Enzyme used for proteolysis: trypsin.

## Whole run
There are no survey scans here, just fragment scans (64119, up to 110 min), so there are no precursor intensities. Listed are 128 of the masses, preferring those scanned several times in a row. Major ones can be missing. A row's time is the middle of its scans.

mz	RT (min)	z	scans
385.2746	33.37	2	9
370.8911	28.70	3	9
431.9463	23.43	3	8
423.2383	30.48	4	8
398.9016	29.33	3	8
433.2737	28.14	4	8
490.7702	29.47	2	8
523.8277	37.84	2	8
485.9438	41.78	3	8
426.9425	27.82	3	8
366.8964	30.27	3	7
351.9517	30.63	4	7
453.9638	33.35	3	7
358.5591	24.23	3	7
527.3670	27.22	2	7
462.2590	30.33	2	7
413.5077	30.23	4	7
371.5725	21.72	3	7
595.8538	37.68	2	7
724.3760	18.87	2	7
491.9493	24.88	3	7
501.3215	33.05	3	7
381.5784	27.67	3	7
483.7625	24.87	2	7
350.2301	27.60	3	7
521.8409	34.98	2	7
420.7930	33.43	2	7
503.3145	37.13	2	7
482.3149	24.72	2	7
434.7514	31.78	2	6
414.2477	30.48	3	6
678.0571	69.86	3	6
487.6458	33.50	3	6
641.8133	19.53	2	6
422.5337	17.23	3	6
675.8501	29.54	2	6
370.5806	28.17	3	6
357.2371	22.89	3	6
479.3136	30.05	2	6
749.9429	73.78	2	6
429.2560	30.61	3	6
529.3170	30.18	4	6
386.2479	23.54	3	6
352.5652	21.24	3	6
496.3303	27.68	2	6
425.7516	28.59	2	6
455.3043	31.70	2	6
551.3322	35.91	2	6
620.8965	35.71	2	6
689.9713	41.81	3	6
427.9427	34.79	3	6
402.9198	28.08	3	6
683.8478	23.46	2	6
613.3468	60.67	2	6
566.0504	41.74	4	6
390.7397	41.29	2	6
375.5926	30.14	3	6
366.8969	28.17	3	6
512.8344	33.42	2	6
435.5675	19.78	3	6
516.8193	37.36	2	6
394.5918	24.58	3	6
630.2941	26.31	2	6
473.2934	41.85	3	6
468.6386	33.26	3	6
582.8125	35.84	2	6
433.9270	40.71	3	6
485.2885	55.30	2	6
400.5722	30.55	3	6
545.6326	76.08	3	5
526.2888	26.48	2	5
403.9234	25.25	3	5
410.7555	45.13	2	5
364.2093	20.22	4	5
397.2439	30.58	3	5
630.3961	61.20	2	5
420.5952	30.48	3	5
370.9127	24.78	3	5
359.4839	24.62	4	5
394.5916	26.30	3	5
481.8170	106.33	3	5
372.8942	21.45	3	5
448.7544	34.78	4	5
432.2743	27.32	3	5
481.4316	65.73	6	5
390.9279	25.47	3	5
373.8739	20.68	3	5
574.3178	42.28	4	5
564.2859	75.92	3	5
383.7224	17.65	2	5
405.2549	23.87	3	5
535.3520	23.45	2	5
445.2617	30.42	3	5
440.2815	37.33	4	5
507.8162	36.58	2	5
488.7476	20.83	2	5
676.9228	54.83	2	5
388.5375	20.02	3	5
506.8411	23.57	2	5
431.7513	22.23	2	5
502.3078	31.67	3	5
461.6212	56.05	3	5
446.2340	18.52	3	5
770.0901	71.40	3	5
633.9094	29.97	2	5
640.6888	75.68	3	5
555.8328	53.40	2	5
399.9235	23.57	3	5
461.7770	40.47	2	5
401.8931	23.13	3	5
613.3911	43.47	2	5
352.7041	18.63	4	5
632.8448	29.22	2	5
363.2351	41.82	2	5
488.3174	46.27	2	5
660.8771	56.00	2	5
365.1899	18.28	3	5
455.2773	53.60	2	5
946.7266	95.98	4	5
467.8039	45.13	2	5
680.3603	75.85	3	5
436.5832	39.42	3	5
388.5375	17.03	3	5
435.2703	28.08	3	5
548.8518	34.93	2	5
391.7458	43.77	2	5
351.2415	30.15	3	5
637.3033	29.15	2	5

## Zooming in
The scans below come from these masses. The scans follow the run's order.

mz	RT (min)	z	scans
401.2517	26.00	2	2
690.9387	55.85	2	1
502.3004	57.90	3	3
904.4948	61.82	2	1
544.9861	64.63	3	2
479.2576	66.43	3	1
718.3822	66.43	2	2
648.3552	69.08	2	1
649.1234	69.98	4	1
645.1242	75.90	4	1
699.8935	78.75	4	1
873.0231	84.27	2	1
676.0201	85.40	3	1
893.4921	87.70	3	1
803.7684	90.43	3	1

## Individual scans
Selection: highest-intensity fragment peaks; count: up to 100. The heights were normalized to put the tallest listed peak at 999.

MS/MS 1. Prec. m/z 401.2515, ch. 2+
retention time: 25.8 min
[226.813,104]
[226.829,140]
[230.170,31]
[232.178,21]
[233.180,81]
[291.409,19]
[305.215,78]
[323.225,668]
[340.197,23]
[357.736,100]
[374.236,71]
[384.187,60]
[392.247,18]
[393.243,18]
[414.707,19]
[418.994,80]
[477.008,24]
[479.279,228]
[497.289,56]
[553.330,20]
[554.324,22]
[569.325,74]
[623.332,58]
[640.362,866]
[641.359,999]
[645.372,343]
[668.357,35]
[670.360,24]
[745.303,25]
Assigned peaks: none made
Best match: no peptide assigned

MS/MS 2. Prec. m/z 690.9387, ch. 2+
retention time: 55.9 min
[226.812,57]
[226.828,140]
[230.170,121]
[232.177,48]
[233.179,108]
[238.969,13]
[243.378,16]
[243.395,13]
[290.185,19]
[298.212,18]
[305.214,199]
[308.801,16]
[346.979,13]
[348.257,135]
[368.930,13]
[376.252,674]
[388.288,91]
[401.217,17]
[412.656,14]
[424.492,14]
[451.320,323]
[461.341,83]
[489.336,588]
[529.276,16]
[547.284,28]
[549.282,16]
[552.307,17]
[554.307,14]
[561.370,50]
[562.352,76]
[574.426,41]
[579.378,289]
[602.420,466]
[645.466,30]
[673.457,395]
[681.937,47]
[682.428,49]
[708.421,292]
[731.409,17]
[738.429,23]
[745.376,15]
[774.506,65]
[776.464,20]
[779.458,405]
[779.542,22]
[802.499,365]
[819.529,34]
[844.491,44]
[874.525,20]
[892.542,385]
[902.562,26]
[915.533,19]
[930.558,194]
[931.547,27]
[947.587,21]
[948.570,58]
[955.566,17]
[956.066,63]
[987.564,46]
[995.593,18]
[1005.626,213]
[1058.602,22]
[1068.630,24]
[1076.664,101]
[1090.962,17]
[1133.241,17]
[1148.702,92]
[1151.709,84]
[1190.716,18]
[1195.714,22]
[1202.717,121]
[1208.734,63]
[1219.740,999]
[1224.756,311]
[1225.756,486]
Assigned peaks: 298.212 -> int ILA, 305.214 -> tag ion, 348.257 -> a1, 376.252 -> b1, 451.320 -> y1, 461.341 -> a2, 489.336 -> b2, 561.370 -> y2-18, 562.352 -> y2-17, 574.426 -> a3, 579.378 -> y2, 602.420 -> b3, 645.466 -> a4, 673.457 -> b4, 681.937 -> p-18^2, 682.428 -> p-17^2, 708.421 -> y3, 774.506 -> a5, 779.458 -> y4, 802.499 -> b5, 874.525 -> y5-18, 892.542 -> y5, 902.562 -> a6, 930.558 -> b6, 1005.626 -> y6
Best match: [TMTpro]-AILAEQK[TMTpro]
Match confidence: 65%
Other possibilities: [TMTpro]-ALLAEQK[TMTpro] (confidence 35%)
Leucine and isoleucine cannot be told apart here.

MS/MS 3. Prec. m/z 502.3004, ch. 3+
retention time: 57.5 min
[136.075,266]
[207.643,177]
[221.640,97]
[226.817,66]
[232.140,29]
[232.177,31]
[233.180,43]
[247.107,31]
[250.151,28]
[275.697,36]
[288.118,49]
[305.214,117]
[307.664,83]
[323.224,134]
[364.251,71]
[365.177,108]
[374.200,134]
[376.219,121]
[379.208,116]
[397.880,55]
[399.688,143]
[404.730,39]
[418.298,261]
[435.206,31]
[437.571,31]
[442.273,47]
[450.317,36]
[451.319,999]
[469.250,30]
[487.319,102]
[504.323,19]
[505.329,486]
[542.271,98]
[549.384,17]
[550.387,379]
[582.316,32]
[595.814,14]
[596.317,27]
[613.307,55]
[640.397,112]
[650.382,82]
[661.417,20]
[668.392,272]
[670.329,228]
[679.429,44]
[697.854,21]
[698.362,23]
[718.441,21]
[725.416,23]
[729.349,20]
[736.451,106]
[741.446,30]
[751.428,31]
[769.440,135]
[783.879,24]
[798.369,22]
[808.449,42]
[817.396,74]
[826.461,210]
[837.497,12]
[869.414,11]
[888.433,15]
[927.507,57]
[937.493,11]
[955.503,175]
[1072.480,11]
Assigned peaks: 136.075 -> imm Y, 275.697 -> y2^2, 288.118 -> int TGE, 305.214 -> tag ion, 418.298 -> b1, 451.319 -> y1, 487.319 -> b2-18, 505.329 -> b2, 550.387 -> y2, 640.397 -> a3, 650.382 -> b3-18, 661.417 -> y3-18, 668.392 -> b3, 679.429 -> y3, 718.441 -> y4-18, 736.451 -> y4, 741.446 -> a4, 751.428 -> b4-18, 769.440 -> b4, 808.449 -> b5-18, 826.461 -> b5, 837.497 -> y5, 927.507 -> a6, 937.493 -> b6-18, 955.503 -> b6
Best match: [TMTpro]-LSYTGEVK[TMTpro]
Match confidence: 99%
Other possibilities: n/a

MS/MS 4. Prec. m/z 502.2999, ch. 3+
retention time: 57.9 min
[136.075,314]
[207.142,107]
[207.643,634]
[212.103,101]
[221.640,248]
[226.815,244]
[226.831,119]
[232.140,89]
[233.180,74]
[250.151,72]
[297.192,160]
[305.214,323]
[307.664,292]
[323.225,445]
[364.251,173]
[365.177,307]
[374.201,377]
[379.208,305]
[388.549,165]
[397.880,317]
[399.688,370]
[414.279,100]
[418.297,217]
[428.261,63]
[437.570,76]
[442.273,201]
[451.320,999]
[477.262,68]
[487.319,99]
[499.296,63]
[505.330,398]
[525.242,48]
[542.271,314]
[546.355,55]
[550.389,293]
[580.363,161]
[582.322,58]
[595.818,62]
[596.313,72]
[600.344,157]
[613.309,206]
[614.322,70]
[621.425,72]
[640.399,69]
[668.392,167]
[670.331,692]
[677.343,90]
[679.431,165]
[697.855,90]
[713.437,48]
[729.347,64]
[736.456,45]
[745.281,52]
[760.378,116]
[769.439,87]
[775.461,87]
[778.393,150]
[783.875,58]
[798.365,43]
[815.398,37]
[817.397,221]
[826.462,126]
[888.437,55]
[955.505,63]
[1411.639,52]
The same precursor as scan 3 and at about the same time. The peaks in common include scan 3's b3, b4, b5, b6, y1, y2, y3 and y4.
Assigned peaks: 136.075 -> imm Y, 305.214 -> tag ion, 418.297 -> b1, 451.320 -> y1, 487.319 -> b2-18, 505.330 -> b2, 550.389 -> y2, 640.399 -> a3, 668.392 -> b3, 679.431 -> y3, 736.456 -> y4, 769.439 -> b4, 826.462 -> b5, 955.505 -> b6
Best match: [TMTpro]-LSYTGEVK[TMTpro]
Match confidence: 99%
Other possibilities: n/a

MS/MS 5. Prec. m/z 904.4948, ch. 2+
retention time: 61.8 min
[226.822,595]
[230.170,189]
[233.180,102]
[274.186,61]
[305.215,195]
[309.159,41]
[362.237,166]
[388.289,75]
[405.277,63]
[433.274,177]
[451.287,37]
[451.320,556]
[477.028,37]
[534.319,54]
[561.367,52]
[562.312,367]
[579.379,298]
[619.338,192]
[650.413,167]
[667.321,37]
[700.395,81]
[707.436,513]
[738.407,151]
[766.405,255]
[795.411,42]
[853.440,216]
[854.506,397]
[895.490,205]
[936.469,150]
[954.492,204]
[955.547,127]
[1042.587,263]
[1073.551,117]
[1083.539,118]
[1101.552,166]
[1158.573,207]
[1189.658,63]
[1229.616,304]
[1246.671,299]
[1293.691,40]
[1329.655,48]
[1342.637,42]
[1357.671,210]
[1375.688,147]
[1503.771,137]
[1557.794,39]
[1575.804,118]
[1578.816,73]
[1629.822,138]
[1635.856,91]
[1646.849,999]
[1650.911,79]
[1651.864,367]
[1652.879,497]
Assigned peaks: 305.215 -> tag ion, 362.237 -> b1, 405.277 -> a2, 433.274 -> b2, 451.320 -> y1, 534.319 -> a3, 561.367 -> y2-18, 562.312 -> b3, 579.379 -> y2, 619.338 -> b4, 650.413 -> y3, 707.436 -> y4, 738.407 -> a5, 766.405 -> b5, 853.440 -> b6, 854.506 -> y5, 895.490 -> p-18^2, 936.469 -> b7-18, 954.492 -> b7, 955.547 -> y6, 1042.587 -> y7, 1083.539 -> b8-18, 1101.552 -> b8, 1158.573 -> b9, 1189.658 -> y8, 1229.616 -> b10, 1246.671 -> y9, 1357.671 -> b11
Best match: [TMTpro]-GAEGFSTFGAQK[TMTpro]
Match confidence: 99%
Other possibilities: n/a

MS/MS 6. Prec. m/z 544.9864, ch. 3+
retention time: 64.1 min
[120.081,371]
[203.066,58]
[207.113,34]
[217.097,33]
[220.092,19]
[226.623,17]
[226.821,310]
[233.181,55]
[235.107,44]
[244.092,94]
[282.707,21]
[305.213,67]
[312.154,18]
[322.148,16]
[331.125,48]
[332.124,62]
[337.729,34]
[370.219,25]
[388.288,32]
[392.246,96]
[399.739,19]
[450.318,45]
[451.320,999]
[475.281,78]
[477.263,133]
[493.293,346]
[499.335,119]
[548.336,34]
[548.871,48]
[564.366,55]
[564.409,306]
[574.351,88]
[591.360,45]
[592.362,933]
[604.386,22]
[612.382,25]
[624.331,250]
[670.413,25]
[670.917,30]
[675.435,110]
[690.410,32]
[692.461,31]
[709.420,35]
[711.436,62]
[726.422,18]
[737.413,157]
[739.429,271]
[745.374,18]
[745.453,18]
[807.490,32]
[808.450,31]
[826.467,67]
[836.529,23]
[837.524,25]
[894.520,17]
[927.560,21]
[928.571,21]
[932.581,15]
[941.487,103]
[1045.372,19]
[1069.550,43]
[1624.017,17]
Assigned peaks: 120.081 -> imm F, 203.066 -> int SD, 207.113 -> int FS-28, 217.097 -> int FS-18, 235.107 -> int FS, 244.092 -> int DQ, 282.707 -> y2^2, 305.213 -> tag ion, 331.125 -> int SDQ, 392.246 -> b1, 451.320 -> y1, 475.281 -> b2-18, 493.293 -> b2, 564.366 -> a3, 564.409 -> y2, 574.351 -> b3-18, 592.362 -> b3, 675.435 -> y3-17, 692.461 -> y3, 711.436 -> a4, 739.429 -> b4, 807.490 -> y4, 808.450 -> b5-18, 826.467 -> b5, 894.520 -> y5, 941.487 -> b6, 1069.550 -> b7
Best match: [TMTpro]-STVFSDQLK[TMTpro]
Match confidence: 99%
Other possibilities: n/a

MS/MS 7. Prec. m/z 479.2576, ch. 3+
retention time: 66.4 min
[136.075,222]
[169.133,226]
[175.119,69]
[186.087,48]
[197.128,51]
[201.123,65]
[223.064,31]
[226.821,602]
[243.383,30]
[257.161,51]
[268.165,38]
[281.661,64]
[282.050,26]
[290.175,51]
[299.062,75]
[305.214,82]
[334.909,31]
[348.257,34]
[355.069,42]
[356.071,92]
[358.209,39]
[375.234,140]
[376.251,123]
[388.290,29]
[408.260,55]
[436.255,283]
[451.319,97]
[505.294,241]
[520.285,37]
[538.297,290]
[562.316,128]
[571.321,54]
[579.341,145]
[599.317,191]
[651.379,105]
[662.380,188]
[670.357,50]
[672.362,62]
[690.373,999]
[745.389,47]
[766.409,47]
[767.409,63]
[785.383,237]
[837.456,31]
Assigned peaks: 136.075 -> imm Y, 175.119 -> y1, 257.161 -> y2-17, 305.214 -> tag ion, 358.209 -> y3-17, 375.234 -> y3, 408.260 -> a1, 436.255 -> b1, 520.285 -> y4-18, 538.297 -> y4, 571.321 -> a2, 599.317 -> b2, 651.379 -> y5, 670.357 -> b3, 766.409 -> y6, 785.383 -> b4
Best match: [TMTpro]-MYADIYTVR
Match confidence: 99%
Other possibilities: n/a

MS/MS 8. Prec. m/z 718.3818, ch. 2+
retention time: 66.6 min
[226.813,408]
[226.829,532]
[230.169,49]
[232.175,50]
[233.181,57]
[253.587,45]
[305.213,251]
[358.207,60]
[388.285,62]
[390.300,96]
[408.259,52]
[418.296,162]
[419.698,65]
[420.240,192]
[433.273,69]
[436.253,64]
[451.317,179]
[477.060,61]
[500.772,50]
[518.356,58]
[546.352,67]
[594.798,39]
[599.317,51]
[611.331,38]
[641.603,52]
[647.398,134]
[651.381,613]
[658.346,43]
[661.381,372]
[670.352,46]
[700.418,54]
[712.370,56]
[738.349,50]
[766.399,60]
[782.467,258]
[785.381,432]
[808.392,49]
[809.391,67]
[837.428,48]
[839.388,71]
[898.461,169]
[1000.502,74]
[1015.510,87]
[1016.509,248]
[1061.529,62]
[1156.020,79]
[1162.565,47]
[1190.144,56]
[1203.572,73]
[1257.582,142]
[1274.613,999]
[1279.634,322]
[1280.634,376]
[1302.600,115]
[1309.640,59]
The same neutral mass as scan 7, at another charge and at about the same time. Recurring here: that scan's b1, b2, b3, b4, y5 and y6.
Assigned peaks: 305.213 -> tag ion, 358.207 -> y3-17, 408.259 -> a1, 436.253 -> b1, 599.317 -> b2, 651.381 -> y5, 670.352 -> b3, 766.399 -> y6, 785.381 -> b4, 898.461 -> b5, 1000.502 -> y8, 1061.529 -> b6, 1162.565 -> b7
Best match: [TMTpro]-MYADIYTVR
Match confidence: 99%
Other possibilities: n/a

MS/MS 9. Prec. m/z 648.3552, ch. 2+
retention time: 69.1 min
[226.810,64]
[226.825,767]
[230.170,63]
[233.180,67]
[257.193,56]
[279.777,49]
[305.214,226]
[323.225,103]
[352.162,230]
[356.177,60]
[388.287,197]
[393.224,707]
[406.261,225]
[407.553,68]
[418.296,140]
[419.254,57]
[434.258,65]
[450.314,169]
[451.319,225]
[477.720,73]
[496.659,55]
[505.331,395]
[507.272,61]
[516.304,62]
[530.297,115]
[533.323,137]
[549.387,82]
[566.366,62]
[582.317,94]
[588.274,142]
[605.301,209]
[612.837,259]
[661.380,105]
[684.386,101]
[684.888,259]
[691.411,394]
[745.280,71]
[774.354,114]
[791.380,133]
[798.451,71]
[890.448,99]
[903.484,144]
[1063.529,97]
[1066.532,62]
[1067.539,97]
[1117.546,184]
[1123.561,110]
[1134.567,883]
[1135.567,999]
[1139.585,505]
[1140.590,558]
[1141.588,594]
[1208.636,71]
Assigned peaks: 305.214 -> tag ion, 393.224 -> y3, 406.261 -> b1, 505.331 -> b2, 530.297 -> b6^2, 588.274 -> y5-17, 605.301 -> y5, 691.411 -> b3, 774.354 -> y6-17, 791.380 -> y6, 890.448 -> y7, 903.484 -> b5
Best match: [TMTpro]-TVWPDRFA
Match confidence: 98%
Other possibilities: n/a

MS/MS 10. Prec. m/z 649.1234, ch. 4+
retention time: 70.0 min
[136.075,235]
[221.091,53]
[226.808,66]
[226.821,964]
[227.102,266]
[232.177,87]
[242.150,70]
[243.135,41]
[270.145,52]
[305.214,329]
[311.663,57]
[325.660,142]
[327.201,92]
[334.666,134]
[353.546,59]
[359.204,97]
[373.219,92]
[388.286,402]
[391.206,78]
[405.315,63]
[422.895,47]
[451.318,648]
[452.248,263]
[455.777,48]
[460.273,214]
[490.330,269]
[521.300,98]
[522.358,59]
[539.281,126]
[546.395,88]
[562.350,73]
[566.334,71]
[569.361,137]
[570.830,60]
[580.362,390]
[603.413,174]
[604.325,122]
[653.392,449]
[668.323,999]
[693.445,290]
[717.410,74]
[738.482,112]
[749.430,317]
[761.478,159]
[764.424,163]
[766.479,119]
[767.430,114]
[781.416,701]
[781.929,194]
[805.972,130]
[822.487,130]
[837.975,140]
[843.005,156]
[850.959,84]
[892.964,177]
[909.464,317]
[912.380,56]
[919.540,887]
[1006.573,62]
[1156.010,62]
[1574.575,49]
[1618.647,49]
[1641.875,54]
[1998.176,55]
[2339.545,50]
Assigned peaks: 136.075 -> imm Y, 221.091 -> int YG, 227.102 -> int PE, 242.150 -> int LQ, 243.135 -> int EL, 305.214 -> tag ion, 451.318 -> y1, 452.248 -> b1, 460.273 -> y5^2, 490.330 -> int GK[TMTpro], 539.281 -> b2, 546.395 -> int K[TMTpro]I, 562.350 -> y2-18, 580.362 -> y2, 603.413 -> int GK[TMTpro]I, 604.325 -> b3-64, 653.392 -> int YGK[TMTpro], 668.323 -> b3, 693.445 -> y3, 717.410 -> b4-64, 761.478 -> y8^2, 766.479 -> int YGK[TMTpro]I, 822.487 -> y4, 837.975 -> b9^2, 843.005 -> y9^2, 909.464 -> b5, 919.540 -> y5
Best match: [TMTpro]-M[Oxidation]SELQYGK[TMTpro]IPELEK[TMTpro]
Match confidence: 99%
Other possibilities: n/a

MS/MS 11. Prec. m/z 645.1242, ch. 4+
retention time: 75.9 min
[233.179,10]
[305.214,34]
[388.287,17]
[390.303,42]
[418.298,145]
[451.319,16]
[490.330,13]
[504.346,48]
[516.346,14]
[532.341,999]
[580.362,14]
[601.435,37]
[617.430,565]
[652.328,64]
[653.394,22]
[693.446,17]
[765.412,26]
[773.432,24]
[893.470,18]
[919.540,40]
Compared with scan 10, this peptide measures about 16.00 Da lighter. The peaks in common include scan 10's y1, y2, y3 and y5. Shifted by that mass: that scan's b3 to 652.328, b5 to 893.470.
Assigned peaks: 305.214 -> tag ion, 451.319 -> y1, 580.362 -> y2, 652.328 -> b3, 693.446 -> y3, 765.412 -> b4, 773.432 -> b8^2, 893.470 -> b5, 919.540 -> y5
Best match: [TMTpro]-MSELQYGK[TMTpro]IPELEK[TMTpro]
Match confidence: 90%
Other possibilities: n/a

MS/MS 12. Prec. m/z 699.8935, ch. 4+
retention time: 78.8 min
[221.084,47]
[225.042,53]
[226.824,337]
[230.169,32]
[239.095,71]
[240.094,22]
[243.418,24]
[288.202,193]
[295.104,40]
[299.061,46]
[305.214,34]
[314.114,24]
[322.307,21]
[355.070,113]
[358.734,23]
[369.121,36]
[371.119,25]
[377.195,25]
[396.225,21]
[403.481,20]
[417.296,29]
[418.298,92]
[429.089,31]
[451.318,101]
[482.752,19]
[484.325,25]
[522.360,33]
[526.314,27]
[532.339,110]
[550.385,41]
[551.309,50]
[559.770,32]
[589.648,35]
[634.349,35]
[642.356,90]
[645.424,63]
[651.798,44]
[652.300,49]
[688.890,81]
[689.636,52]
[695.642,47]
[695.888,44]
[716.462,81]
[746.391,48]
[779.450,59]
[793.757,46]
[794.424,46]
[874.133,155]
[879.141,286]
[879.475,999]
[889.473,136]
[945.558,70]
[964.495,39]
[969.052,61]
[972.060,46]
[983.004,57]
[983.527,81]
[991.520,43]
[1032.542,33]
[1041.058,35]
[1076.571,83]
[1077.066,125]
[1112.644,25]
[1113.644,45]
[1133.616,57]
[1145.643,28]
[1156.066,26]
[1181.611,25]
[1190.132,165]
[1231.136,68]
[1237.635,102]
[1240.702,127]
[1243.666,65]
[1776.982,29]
Assigned peaks: 305.214 -> tag ion, 377.195 -> y3, 418.298 -> b1, 526.314 -> y6^2, 532.339 -> b2, 551.309 -> y11^3, 589.648 -> y12^3, 634.349 -> y8^2, 645.424 -> b3, 695.642 -> p-17^4, 695.888 -> p-17^4 13C, 716.462 -> b4, 793.757 -> y18^3, 983.004 -> y14-17^2, 991.520 -> y14^2, 1032.542 -> y15-17^2, 1041.058 -> y15^2, 1076.571 -> y16^2, 1077.066 -> y16^2 13C, 1145.643 -> b8, 1181.611 -> y18-17^2, 1190.132 -> y18^2
Best match: [TMTpro]-LNLAVTNDRVESELK[TMTpro]EMAR
Match confidence: 99%
Other possibilities: n/a

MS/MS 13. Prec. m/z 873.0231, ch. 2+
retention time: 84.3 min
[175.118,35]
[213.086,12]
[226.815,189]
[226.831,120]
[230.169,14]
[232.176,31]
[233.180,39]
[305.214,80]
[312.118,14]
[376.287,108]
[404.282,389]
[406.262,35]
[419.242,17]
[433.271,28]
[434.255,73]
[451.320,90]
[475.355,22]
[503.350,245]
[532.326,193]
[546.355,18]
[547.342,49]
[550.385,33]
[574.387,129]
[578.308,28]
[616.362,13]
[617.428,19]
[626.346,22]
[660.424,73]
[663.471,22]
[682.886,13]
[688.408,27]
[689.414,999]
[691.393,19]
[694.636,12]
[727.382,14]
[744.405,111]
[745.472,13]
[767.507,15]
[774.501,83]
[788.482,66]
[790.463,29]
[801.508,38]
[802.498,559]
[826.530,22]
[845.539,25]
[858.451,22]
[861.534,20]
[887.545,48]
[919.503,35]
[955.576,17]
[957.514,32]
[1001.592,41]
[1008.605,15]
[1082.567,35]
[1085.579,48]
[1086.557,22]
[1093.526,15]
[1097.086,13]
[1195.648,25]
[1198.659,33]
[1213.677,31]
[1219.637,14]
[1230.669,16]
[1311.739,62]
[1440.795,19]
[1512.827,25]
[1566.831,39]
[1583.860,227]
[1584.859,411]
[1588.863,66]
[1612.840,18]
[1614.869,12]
Assigned peaks: 305.214 -> tag ion, 406.262 -> b1, 451.320 -> y1, 550.385 -> y2, 578.308 -> b3, 663.471 -> y3, 691.393 -> b4, 790.463 -> b5, 826.530 -> y4, 919.503 -> b6, 955.576 -> y5, 1082.567 -> b7, 1195.648 -> b8
Best match: [TMTpro]-TGDIVEYLVK[TMTpro]
Match confidence: 90%
Other possibilities: n/a

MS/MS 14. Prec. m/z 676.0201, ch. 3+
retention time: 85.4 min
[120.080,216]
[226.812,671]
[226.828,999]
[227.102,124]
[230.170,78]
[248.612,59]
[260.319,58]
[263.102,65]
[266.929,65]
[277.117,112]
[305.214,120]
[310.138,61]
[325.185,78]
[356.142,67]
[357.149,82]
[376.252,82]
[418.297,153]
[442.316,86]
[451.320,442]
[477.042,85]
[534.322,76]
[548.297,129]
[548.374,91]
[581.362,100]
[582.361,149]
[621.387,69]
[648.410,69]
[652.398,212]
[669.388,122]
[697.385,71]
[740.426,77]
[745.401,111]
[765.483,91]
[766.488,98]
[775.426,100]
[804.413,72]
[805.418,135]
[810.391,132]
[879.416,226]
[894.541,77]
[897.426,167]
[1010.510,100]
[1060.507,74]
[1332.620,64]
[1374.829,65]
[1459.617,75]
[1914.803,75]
Assigned peaks: 120.080 -> imm F, 305.214 -> tag ion, 376.252 -> b1, 451.320 -> y1, 548.297 -> b3, 582.361 -> y2, 669.388 -> y3, 740.426 -> y4, 810.391 -> b5, 879.416 -> b6-18, 897.426 -> b6, 1010.510 -> b7
Best match: [TMTpro]-AGDFDSLFEASMK[TMTpro]
Match confidence: 99%
Other possibilities: n/a

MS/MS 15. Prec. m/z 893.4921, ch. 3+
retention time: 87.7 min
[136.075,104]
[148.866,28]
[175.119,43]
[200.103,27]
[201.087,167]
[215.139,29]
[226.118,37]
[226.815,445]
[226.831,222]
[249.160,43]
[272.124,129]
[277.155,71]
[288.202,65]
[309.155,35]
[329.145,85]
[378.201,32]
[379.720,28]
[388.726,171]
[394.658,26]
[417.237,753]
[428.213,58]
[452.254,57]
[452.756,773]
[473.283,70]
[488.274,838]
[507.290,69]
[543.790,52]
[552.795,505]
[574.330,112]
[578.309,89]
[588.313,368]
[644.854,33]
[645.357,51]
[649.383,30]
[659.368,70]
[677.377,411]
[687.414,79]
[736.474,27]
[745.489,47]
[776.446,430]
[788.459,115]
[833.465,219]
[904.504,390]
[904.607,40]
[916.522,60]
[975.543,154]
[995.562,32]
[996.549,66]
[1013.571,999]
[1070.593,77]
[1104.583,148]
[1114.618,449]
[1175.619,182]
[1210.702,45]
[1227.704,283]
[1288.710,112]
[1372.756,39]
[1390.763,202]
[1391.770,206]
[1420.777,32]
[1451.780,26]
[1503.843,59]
Assigned peaks: 136.075 -> imm Y, 175.119 -> y1, 200.103 -> int GAA, 201.087 -> int AE, 215.139 -> int LT, 226.118 -> int PQ, 249.160 -> int LY-28, 272.124 -> int AAE, 277.155 -> int LY, 288.202 -> y2, 329.145 -> int GAAE, 378.201 -> int YLT, 428.213 -> int TPQT, 473.283 -> y4, 507.290 -> y9^2, 574.330 -> y5, 578.309 -> b3, 649.383 -> a4, 659.368 -> b4-18, 677.377 -> b4, 687.414 -> y6, 776.446 -> b5, 788.459 -> y7, 833.465 -> b6, 904.504 -> b7, 916.522 -> y8, 975.543 -> b8, 995.562 -> y9-18, 996.549 -> y9-17, 1013.571 -> y9, 1104.583 -> b9, 1114.618 -> y10, 1175.619 -> b10, 1227.704 -> y11, 1288.710 -> b11, 1372.756 -> y12-18, 1390.763 -> y12, 1391.770 -> y12 13C, 1503.843 -> y13
Best match: [TMTpro]-EGSVVGAAEALYLTPQTITGQIR
Match confidence: 99%
Other possibilities: n/a

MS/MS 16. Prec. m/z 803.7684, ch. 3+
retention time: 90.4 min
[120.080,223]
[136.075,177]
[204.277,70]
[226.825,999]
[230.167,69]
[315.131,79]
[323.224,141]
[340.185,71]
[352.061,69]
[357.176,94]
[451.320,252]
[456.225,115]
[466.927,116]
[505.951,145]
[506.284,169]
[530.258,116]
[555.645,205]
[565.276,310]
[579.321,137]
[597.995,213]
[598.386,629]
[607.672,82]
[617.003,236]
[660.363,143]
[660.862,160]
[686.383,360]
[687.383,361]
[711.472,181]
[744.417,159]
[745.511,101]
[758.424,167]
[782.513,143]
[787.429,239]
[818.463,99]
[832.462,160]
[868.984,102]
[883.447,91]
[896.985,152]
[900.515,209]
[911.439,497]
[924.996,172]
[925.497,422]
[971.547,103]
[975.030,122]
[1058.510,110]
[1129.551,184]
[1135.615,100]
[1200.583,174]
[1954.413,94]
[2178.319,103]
Assigned peaks: 120.080 -> imm F, 315.131 -> int QDA, 357.176 -> int LQD, 451.320 -> y1, 598.386 -> y2, 711.472 -> y3, 782.513 -> y4, 883.447 -> a5, 911.439 -> b5, 1058.510 -> b6, 1129.551 -> b7, 1200.583 -> b8
Best match: [TMTpro]-NFSEEFAALQDAAIFK[TMTpro]
Match confidence: 99%
Other possibilities: n/a

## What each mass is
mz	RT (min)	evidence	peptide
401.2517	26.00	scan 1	unlabelled
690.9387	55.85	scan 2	[TMTpro]-AILAEQK[TMTpro] (I or L uncertain)
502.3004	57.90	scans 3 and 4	[TMTpro]-LSYTGEVK[TMTpro]
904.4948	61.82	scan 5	[TMTpro]-GAEGFSTFGAQK[TMTpro]
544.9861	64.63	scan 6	[TMTpro]-STVFSDQLK[TMTpro]
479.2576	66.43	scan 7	[TMTpro]-MYADIYTVR
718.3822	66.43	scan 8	[TMTpro]-MYADIYTVR
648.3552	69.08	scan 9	[TMTpro]-TVWPDRFA
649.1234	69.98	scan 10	[TMTpro]-M[Oxidation]SELQYGK[TMTpro]IPELEK[TMTpro]
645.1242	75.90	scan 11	[TMTpro]-MSELQYGK[TMTpro]IPELEK[TMTpro]
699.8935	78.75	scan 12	[TMTpro]-LNLAVTNDRVESELK[TMTpro]EMAR
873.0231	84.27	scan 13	[TMTpro]-TGDIVEYLVK[TMTpro]
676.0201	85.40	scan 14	[TMTpro]-AGDFDSLFEASMK[TMTpro]
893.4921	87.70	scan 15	[TMTpro]-EGSVVGAAEALYLTPQTITGQIR
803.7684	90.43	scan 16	[TMTpro]-NFSEEFAALQDAAIFK[TMTpro]